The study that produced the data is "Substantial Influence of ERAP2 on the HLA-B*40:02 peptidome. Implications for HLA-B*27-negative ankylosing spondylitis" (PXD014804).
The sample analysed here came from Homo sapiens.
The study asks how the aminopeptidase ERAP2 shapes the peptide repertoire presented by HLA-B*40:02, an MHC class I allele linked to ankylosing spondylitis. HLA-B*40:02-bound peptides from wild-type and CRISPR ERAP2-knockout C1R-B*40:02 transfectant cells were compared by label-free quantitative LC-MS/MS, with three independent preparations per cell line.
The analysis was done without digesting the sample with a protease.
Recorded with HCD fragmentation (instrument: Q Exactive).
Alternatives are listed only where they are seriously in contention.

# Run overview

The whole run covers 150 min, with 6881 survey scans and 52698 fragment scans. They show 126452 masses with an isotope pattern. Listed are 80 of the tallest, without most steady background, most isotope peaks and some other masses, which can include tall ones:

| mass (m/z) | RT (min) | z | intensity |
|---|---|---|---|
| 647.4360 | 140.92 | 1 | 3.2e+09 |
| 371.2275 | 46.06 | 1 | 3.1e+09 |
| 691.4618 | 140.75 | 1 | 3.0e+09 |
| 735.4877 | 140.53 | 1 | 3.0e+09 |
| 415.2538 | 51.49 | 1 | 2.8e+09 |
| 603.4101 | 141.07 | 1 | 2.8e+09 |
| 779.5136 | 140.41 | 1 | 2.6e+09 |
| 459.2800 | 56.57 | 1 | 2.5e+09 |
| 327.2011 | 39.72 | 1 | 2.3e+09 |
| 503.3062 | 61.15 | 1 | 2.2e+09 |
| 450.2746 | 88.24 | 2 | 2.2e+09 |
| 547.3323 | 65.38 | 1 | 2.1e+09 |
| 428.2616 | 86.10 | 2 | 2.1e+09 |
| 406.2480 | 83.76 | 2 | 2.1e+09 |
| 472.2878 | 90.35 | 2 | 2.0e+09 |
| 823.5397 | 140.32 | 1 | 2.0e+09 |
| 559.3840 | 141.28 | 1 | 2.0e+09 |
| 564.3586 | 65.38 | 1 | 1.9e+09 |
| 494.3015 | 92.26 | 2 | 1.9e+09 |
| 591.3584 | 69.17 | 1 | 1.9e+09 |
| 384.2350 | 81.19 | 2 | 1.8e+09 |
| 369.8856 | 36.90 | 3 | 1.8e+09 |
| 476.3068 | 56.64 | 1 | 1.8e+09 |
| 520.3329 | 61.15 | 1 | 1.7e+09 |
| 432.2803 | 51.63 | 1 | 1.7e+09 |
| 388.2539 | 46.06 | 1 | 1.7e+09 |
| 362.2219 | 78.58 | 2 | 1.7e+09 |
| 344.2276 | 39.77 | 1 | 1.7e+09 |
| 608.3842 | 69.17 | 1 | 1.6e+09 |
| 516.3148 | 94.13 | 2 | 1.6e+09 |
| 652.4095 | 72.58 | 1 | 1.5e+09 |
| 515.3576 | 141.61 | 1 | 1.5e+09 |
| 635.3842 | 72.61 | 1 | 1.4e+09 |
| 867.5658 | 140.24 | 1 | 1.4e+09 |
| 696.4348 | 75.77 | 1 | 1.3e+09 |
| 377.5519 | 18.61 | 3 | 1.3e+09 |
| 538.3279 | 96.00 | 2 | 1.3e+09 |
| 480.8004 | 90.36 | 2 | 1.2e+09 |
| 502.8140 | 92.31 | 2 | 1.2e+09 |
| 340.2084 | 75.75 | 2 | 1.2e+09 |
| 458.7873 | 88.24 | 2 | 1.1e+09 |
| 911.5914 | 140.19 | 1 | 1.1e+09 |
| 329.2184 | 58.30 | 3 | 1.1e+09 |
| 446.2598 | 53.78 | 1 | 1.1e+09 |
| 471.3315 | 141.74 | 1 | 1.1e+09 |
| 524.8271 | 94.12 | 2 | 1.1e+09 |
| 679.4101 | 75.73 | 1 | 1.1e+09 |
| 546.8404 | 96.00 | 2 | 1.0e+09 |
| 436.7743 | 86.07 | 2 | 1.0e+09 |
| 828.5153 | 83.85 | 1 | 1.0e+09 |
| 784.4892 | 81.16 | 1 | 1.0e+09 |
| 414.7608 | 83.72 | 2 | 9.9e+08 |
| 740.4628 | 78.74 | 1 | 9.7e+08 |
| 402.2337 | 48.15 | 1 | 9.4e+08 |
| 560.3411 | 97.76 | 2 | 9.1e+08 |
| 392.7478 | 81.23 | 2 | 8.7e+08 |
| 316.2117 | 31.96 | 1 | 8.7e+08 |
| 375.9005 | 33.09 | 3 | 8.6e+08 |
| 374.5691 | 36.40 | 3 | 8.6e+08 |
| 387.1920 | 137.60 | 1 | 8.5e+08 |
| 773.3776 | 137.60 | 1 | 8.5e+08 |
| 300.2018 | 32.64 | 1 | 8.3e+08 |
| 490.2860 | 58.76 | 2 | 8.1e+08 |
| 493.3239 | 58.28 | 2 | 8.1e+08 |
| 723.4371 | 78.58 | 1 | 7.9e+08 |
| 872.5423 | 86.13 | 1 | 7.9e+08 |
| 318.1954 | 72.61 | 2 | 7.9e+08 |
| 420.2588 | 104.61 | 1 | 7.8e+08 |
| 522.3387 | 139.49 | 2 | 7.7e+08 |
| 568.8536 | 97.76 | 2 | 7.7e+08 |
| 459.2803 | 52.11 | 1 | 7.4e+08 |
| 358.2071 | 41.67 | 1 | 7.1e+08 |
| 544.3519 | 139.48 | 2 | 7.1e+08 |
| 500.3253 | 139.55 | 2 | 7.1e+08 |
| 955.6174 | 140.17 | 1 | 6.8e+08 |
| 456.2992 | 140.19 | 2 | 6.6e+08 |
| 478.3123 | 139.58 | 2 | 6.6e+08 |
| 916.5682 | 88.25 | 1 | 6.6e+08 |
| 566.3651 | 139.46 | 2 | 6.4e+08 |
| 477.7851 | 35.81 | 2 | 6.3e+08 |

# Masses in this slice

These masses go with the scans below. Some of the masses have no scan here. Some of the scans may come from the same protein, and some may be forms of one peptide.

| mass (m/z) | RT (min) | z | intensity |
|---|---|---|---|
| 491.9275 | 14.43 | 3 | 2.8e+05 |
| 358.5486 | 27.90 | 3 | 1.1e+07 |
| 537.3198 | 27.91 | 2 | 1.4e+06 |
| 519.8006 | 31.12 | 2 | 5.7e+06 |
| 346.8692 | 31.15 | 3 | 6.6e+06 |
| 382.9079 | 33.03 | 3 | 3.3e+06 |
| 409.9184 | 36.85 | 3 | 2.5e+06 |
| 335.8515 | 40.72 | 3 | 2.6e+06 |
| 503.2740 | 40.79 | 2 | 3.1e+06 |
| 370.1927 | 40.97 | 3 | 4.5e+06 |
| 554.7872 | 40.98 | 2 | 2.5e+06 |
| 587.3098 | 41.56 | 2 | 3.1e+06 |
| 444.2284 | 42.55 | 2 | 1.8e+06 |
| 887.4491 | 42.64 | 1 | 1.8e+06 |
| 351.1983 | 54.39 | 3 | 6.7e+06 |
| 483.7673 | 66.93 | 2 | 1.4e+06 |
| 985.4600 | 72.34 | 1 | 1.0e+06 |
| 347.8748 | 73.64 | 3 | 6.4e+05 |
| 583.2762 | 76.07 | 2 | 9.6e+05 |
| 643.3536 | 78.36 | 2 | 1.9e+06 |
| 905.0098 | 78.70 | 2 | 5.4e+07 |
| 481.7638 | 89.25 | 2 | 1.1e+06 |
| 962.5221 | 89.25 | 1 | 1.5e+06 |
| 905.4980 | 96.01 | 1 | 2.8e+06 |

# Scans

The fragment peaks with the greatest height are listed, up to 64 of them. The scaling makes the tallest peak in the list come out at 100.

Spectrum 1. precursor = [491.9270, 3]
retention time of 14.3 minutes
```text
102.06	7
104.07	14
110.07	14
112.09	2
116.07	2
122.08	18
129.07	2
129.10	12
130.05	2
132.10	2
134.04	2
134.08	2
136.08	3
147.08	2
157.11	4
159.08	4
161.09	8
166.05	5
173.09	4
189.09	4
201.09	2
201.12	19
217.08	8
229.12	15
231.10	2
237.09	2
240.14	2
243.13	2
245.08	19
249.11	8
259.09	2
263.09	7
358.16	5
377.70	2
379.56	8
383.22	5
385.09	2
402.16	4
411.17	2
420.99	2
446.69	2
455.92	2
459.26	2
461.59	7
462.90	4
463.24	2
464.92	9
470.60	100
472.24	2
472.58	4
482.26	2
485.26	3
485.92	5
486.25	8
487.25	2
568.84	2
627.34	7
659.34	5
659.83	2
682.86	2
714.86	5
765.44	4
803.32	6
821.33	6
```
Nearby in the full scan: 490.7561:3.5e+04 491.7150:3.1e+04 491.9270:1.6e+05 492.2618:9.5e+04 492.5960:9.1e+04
Best candidate: not identified

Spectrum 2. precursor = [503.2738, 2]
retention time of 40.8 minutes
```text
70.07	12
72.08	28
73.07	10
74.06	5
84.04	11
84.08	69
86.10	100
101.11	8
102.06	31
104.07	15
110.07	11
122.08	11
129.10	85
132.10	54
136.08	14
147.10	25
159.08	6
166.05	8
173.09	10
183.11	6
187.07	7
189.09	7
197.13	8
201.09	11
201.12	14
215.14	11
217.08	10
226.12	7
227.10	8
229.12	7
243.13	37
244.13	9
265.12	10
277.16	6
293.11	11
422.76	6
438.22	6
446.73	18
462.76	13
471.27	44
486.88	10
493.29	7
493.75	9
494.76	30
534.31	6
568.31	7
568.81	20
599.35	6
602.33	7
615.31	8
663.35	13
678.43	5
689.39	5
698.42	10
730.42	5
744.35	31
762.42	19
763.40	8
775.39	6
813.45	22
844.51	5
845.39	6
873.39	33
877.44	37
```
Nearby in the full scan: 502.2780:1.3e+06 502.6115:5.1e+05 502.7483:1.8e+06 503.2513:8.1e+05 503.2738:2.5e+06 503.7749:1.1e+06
Best candidate: KDVEM[+15.9949]VRL
Posterior probability: 0.99
Assignments: 132.10: y1+, 534.31: y4+, 663.35: y5+, 762.42: y6+, 877.44: y7+, 244.13: b2+, 599.35: y5-CH4SO+, 698.42: y6-CH4SO+, 813.45: y7-CH4SO+, 226.12: b2-H2O+, 227.10: b2-NH3+, 101.11: a1+, 471.27: p-CH4SO++, 494.76: p-NH3++, 72.08: immonium V, 84.04: immonium E-H2O, 84.08: immonium K-NH3, 86.10: immonium L/I, 102.06: immonium E

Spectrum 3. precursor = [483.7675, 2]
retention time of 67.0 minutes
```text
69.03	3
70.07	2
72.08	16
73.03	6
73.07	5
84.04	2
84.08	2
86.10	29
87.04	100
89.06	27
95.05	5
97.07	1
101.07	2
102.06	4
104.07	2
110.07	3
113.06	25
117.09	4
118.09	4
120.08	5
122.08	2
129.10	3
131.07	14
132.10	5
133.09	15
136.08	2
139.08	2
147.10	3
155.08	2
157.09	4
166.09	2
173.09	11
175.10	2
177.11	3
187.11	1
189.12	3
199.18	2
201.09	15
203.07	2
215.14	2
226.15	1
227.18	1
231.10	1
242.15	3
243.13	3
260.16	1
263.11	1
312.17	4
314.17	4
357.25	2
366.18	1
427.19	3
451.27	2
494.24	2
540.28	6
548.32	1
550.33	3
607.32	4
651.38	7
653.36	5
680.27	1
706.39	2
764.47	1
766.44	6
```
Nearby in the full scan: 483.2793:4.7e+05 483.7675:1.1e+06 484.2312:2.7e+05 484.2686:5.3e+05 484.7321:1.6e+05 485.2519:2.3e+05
Best candidate: AELLLDHGV
Posterior probability: 0.98
Assignments: 118.09: y1+, 312.17: y3+, 427.19: y4+, 540.28: y5+, 653.36: y6+, 766.44: y7+, 201.09: b2+, 314.17: b3+, 173.09: a2+, 366.18: internal LDH, 72.08: immonium V, 84.04: immonium E-H2O, 86.10: immonium L/I, 102.06: immonium E, 110.07: immonium H

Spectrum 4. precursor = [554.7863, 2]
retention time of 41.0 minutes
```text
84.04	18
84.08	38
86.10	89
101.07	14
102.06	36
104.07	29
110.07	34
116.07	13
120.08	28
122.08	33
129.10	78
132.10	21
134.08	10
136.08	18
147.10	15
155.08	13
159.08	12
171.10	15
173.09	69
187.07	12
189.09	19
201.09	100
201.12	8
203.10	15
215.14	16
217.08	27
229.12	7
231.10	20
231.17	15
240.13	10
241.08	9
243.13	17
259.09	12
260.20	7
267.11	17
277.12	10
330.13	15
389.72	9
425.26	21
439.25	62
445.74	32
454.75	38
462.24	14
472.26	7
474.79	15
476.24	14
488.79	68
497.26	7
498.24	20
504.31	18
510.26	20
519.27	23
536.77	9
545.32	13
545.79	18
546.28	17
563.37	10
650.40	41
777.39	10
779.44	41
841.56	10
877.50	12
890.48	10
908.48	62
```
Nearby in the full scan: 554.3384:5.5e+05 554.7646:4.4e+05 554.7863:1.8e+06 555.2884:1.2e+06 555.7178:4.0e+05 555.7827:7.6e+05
Best candidate: AEEESFRKL
Posterior probability: 0.99
Assignments: 132.10: y1+, 260.20: y2+, 563.37: y4+, 650.40: y5+, 779.44: y6+, 908.48: y7+, 454.75: y7++, 519.27: y8++, 201.09: b2+, 330.13: b3+, 890.48: y7-H2O+, 445.74: y7-H2O++, 510.26: y8-H2O++, 173.09: a2+, 545.79: p-H2O++, 546.28: p-NH3++, 189.09: internal ES-CO, 217.08: internal ES, 231.10: internal EE-CO, 241.08: internal EE-H2O, 259.09: internal EE, 84.04: immonium E-H2O, 84.08: immonium K-NH3, 86.10: immonium L/I, 102.06: immonium E, 120.08: immonium F

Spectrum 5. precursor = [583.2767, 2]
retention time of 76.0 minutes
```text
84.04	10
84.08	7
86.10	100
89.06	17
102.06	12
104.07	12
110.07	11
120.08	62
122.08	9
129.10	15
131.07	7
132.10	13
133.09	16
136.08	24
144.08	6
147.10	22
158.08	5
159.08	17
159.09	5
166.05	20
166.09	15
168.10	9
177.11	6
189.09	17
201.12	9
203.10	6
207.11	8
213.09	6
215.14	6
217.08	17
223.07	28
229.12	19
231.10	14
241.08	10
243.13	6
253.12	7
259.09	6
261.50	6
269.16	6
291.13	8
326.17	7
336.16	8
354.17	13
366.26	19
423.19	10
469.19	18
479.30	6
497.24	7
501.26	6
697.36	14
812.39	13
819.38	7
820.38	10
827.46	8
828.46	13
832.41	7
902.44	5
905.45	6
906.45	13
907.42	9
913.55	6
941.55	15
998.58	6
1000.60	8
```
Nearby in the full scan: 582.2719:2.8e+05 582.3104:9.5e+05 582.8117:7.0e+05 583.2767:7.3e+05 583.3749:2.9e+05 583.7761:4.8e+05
Best candidate: [-17.0265]-QELDLSNNHL
Posterior probability: 0.99
Assignments: 132.10: y1+, 269.16: y2+, 497.24: y4+, 697.36: y6+, 812.39: y7+, 241.08: b2+, 354.17: b3+, 469.19: b4+, 336.16: b3-H2O+, 84.04: a1+, 213.09: a2+, 326.17: a3+, 86.10: immonium L/I, 102.06: immonium E, 110.07: immonium H

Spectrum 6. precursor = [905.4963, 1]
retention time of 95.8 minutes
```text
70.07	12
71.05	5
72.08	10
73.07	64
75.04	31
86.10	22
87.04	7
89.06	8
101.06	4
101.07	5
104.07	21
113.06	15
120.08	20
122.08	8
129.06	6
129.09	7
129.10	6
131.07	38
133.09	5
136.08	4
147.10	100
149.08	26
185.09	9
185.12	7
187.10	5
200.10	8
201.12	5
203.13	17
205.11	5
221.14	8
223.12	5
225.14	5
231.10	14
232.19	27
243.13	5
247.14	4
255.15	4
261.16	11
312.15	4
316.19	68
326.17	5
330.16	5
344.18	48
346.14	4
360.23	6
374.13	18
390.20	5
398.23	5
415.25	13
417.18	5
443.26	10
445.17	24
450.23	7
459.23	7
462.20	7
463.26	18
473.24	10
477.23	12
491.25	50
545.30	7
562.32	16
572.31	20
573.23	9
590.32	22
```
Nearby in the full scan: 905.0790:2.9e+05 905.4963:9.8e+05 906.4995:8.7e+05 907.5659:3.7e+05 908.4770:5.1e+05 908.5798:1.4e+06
Best candidate: TELFVPSL
Posterior probability: 0.99
Assignments: 316.19: y3+, 415.25: y4+, 562.32: y5+, 231.10: b2+, 344.18: b3+, 491.25: b4+, 590.32: b5+, 201.12: y2-H2O+, 473.24: b4-H2O+, 572.31: b5-H2O+, 463.26: a4+, 360.23: internal LFV, 390.20: internal ELF, 70.07: immonium P, 72.08: immonium V, 86.10: immonium L/I, 120.08: immonium F

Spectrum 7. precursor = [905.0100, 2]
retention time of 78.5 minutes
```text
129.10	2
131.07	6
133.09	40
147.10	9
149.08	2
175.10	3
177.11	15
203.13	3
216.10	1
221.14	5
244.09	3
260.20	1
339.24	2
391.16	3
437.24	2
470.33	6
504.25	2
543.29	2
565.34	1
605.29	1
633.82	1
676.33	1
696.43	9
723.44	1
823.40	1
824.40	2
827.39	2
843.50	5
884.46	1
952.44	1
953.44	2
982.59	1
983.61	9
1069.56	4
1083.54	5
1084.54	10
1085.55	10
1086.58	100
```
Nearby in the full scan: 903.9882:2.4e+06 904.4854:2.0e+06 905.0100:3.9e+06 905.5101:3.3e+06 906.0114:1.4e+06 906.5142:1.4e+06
Best candidate: unassigned

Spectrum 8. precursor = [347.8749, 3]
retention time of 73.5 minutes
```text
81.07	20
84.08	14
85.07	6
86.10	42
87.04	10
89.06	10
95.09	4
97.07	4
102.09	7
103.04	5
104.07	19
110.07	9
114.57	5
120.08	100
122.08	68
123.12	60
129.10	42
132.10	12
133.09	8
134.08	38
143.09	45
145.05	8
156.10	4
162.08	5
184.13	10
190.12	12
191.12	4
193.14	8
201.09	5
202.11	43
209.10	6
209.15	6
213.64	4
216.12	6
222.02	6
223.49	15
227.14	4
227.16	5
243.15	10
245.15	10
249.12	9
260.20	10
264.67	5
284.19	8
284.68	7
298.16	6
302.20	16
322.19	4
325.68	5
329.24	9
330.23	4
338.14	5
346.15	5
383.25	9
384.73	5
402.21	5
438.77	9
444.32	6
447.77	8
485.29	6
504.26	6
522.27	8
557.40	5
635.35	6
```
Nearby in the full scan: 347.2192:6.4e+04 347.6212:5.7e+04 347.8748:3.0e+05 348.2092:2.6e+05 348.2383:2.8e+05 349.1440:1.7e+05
Best candidate: FEAHLAIKL
Posterior probability: 0.99
Assignments: 132.10: y1+, 260.20: y2+, 444.32: y4+, 557.40: y5+, 383.25: y7++, 447.77: y8++, 438.77: y8-H2O++, 249.12: a2+, 322.19: internal AHL, 338.14: internal EAH, 84.08: immonium K-NH3, 86.10: immonium L/I, 110.07: immonium H, 120.08: immonium F

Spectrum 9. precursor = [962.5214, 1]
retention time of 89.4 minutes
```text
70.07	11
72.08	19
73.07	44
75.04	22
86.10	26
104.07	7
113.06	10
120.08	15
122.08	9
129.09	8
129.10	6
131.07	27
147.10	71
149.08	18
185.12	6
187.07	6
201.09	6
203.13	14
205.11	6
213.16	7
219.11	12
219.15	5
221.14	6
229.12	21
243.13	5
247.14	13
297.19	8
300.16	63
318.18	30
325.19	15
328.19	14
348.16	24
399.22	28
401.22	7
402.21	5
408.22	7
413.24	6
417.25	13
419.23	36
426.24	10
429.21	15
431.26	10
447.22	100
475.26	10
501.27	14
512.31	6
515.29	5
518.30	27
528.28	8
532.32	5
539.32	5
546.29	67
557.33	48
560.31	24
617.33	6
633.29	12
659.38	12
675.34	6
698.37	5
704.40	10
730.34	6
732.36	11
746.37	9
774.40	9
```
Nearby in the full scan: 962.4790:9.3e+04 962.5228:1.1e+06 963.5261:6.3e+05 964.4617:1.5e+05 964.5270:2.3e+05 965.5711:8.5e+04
Best candidate: VEAFVIDAV
Posterior probability: 0.99
Assignments: 229.12: b2+, 300.16: b3+, 447.22: b4+, 546.29: b5+, 659.38: b6+, 774.40: b7+, 399.22: y4-H2O+, 429.21: b4-H2O+, 528.28: b5-H2O+, 419.23: a4+, 518.30: a5+, 318.18: internal AFV, 328.19: internal VID, 348.16: internal EAF, 431.26: internal AFVI, 72.08: immonium V, 86.10: immonium L/I, 120.08: immonium F

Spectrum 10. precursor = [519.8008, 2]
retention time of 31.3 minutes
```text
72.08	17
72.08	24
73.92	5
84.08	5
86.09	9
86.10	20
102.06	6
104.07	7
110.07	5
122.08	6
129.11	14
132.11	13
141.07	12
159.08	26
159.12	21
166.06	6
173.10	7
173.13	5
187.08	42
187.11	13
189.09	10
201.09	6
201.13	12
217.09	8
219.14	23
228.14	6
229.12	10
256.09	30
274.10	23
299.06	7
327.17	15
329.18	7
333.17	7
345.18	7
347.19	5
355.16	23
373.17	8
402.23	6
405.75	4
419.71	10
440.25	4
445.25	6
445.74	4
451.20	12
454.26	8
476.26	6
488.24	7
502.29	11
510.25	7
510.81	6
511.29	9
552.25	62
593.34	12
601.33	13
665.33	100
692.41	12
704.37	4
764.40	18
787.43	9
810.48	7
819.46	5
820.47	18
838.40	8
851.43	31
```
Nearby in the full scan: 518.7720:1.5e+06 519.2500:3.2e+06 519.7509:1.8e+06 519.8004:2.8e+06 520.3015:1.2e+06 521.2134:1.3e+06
Best candidate: VEKHVVQSI
Posterior probability: 0.99
Assignments: 219.14: y2+, 347.19: y3+, 810.48: y7+, 405.75: y7++, 229.12: b2+, 593.34: b5+, 692.41: b6+, 820.47: b7+, 454.26: b8++, 329.18: y3-H2O+, 476.26: b4-H2O+, 402.23: b7-NH3++, 445.25: b8-H2O++, 445.74: b8-NH3++, 201.13: a2+, 510.81: p-H2O++, 511.29: p-NH3++, 72.08: immonium V
Further peaks fit a co-eluting peptide: GESVITREM[+15.9949] (2+), giving 274.10: b3+, 373.17: b4+, 451.20: y3+, 552.25: y4+, 665.33: y5+, 764.40: y6+, 851.43: y7+

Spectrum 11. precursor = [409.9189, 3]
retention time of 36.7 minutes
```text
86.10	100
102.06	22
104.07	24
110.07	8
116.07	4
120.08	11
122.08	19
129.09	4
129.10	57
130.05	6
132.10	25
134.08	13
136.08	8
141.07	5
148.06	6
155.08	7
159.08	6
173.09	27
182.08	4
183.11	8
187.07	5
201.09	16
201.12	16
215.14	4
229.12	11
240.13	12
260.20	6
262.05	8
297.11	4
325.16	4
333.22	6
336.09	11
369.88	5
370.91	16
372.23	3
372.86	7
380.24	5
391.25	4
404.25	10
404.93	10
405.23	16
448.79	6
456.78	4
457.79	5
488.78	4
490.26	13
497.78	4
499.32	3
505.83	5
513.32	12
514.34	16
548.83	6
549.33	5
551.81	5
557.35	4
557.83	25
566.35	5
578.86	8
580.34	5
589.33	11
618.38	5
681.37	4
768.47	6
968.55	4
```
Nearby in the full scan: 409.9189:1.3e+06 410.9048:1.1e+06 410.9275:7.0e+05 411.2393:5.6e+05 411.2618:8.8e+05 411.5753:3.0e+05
Best candidate: AEKRILQEKL
Posterior probability: 0.90
Assignments: 132.10: y1+, 260.20: y2+, 514.34: y8++, 578.86: y9++, 201.09: b2+, 968.55: b8+, 548.83: b9++, 505.83: y8-NH3++, 173.09: a2+, 404.25: p-NH3+++, 86.10: immonium L/I, 102.06: immonium E

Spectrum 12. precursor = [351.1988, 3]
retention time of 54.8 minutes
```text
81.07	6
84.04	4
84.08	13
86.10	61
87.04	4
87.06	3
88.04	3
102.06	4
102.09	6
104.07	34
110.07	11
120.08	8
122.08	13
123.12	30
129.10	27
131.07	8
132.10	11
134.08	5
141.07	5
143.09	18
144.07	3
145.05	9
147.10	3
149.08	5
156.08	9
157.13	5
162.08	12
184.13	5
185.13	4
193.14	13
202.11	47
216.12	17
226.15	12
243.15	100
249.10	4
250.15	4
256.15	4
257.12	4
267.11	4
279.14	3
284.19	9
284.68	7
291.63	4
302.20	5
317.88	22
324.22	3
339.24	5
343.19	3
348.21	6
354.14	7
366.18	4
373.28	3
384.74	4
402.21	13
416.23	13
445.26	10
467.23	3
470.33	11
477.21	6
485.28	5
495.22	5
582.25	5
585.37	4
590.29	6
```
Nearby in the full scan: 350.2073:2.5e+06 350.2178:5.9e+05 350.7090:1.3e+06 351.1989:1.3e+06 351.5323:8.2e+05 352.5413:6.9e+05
Best candidate: SEHLDPKLL
Posterior probability: 0.99
Assignments: 132.10: y1+, 373.28: y3+, 470.33: y4+, 354.14: b3+, 467.23: b4+, 582.25: b5+, 291.63: b5++, 84.04: immonium E-H2O, 84.08: immonium K-NH3, 86.10: immonium L/I, 88.04: immonium D, 102.06: immonium E, 110.07: immonium H

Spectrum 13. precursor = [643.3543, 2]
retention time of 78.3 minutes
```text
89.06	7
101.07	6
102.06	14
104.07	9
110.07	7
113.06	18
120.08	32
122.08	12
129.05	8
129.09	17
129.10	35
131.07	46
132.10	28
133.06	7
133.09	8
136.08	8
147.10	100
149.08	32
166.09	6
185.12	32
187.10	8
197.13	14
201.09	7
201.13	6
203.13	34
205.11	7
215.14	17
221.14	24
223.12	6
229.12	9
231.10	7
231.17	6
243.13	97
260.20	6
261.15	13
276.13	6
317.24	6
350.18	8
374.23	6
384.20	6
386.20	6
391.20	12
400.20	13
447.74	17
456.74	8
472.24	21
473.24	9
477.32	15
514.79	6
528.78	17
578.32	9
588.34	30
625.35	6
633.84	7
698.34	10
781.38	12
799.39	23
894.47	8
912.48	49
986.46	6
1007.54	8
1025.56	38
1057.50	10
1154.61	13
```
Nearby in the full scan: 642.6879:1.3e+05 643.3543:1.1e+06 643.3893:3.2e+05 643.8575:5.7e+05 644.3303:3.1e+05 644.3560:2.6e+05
Best candidate: KEQSPQTLLEL
Posterior probability: 0.99
Assignments: 132.10: y1+, 261.15: y2+, 374.23: y3+, 386.20: b3+, 473.24: b4+, 698.34: b6+, 799.39: b7+, 400.20: b7++, 912.48: b8+, 456.74: b8++, 1025.56: b9+, 1154.61: b10+, 243.13: y2-H2O+, 781.38: b7-H2O+, 391.20: b7-H2O++, 894.47: b8-H2O+, 447.74: b8-H2O++, 101.07: immonium Q, 102.06: immonium E

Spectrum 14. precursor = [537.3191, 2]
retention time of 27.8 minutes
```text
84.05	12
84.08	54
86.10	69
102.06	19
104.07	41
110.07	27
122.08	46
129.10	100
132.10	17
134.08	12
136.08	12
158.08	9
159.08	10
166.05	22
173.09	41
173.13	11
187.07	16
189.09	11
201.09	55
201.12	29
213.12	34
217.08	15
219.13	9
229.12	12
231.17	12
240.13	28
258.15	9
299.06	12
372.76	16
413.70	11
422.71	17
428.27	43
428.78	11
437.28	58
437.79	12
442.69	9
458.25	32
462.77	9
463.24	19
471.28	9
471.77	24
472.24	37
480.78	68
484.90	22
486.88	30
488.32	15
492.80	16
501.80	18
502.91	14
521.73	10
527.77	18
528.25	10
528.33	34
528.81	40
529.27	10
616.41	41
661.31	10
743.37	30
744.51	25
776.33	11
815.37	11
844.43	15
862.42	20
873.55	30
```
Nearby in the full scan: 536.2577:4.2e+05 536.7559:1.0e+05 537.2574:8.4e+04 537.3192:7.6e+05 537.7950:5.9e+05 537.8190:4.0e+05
Best candidate: AEEKKRLSL
Posterior probability: 0.99
Assignments: 132.10: y1+, 219.13: y2+, 488.32: y4+, 616.41: y5+, 744.51: y6+, 372.76: y6++, 873.55: y7+, 437.28: y7++, 501.80: y8++, 201.09: b2+, 471.77: b8++, 201.12: y2-H2O+, 428.27: y7-H2O++, 492.80: y8-H2O++, 462.77: b8-H2O++, 173.09: a2+, 528.81: p-NH3++, 84.05: immonium E-H2O, 84.08: immonium K-NH3, 86.10: immonium L/I, 102.06: immonium E

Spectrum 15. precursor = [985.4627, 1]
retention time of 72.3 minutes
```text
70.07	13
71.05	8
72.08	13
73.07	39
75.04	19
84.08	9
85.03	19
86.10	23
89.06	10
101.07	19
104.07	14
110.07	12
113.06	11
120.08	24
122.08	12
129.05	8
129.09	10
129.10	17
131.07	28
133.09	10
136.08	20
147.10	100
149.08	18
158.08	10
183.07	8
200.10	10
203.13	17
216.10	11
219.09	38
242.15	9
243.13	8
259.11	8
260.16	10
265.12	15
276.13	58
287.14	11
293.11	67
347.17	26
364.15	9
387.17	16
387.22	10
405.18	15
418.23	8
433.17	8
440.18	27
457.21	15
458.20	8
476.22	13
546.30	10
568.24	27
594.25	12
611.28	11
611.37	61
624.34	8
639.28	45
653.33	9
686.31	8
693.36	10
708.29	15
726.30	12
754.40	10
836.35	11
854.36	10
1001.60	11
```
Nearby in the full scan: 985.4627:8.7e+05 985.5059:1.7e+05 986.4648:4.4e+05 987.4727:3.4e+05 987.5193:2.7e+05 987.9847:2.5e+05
Best candidate: YEFQASQL
Posterior probability: 0.99
Assignments: 260.16: y2+, 418.23: y4+, 546.30: y5+, 693.36: y6+, 293.11: b2+, 440.18: b3+, 568.24: b4+, 639.28: b5+, 726.30: b6+, 854.36: b7+, 242.15: y2-H2O+, 708.29: b6-H2O+, 836.35: b7-H2O+, 265.12: a2+, 611.28: a5+, 287.14: internal QAS, 387.17: internal EFQ-H2O, 405.18: internal EFQ, 476.22: internal EFQA, 86.10: immonium L/I, 101.07: immonium Q, 120.08: immonium F, 136.08: immonium Y

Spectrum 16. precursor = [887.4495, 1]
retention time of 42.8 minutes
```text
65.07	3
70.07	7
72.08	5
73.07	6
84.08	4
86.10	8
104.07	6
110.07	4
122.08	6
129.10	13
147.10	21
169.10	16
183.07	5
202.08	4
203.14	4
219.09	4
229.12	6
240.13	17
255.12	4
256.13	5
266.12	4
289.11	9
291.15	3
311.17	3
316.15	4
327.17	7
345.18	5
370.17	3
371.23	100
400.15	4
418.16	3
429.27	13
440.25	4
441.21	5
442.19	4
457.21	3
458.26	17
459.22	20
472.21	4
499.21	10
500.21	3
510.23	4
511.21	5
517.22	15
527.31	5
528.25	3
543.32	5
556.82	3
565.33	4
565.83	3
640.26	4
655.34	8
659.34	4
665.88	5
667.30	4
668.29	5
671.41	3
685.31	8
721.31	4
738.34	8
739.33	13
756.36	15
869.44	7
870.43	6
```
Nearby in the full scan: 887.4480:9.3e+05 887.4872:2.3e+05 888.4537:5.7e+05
Best candidate: VESNSPAAL
Posterior probability: 0.99
Assignments: 203.14: y2+, 371.23: y4+, 458.26: y5+, 659.34: y7+, 229.12: b2+, 316.15: b3+, 517.22: b5+, 685.31: b7+, 756.36: b8+, 440.25: y5-H2O+, 499.21: b5-H2O+, 500.21: b5-NH3+, 667.30: b7-H2O+, 668.29: b7-NH3+, 738.34: b8-H2O+, 739.33: b8-NH3+, 869.44: p-H2O+, 870.43: p-NH3+, 169.10: internal PA, 202.08: internal SN, 240.13: internal PAA, 256.13: internal SPA, 289.11: internal SNS, 327.17: internal SPAA, 370.17: internal NSPA, 418.16: internal ESNS, 70.07: immonium P, 72.08: immonium V, 86.10: immonium L/I
Further peaks fit a co-eluting peptide: SEKNPVTL (1+), giving 345.18: b3+, 429.27: y4+, 459.22: b4+, 543.32: y5+, 655.34: b6+, 671.41: y6+

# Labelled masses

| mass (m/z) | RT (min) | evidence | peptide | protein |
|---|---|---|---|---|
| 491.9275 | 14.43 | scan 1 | not assigned | - |
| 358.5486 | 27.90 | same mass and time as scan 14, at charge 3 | AEEKKRLSL | PNPLA8 |
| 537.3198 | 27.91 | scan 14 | AEEKKRLSL | PNPLA8 |
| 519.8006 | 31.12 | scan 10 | VEKHVVQSI | ATP5PB |
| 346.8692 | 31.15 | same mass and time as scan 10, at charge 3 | VEKHVVQSI | ATP5PB |
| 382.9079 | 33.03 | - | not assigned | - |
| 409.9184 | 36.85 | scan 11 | AEKRILQEKL | CCDC6 |
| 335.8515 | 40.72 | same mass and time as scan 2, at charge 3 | KDVEM[+15.9949]VRL | NFKBIB |
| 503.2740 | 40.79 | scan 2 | KDVEM[+15.9949]VRL | NFKBIB |
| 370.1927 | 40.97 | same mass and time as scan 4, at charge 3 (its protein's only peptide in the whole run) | AEEESFRKL | RCN2 (rests on one peptide) |
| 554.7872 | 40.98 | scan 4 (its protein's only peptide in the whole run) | AEEESFRKL | RCN2 (rests on one peptide) |
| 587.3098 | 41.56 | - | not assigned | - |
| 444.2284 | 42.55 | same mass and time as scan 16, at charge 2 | VESNSPAAL | GORASP2 |
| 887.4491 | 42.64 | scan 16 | VESNSPAAL | GORASP2 |
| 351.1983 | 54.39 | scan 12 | SEHLDPKLL | LRWD1 |
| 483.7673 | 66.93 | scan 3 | AELLLDHGV | PPP1R16B |
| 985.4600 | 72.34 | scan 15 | YEFQASQL | LRWD1 |
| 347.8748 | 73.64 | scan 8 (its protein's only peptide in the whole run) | FEAHLAIKL | DCAF1 (rests on one peptide) |
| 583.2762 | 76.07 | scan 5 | [-17.0265]-QELDLSNNHL | LRWD1 |
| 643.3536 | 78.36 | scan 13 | KEQSPQTLLEL | PPP1R16B |
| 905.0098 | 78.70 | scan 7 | not assigned | - |
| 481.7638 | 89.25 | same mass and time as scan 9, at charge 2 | VEAFVIDAV | EIF3M |
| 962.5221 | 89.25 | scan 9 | VEAFVIDAV | EIF3M |
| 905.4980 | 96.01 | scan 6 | TELFVPSL | VHL |

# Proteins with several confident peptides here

- Scans 3 and 13: 2 peptides of Protein phosphatase 1 regulatory inhibitor subunit 16B (PPP1R16B, Q96T49). These scans cover residues 245-253 and 473-483 of its 567 residues.
- Scans 5, 12 and 15: 3 peptides of Leucine-rich repeat and WD repeat-containing protein 1 (LRWD1, Q9UFC0). These scans cover residues 35-43, 50-59 and 429-436 of its 647 residues.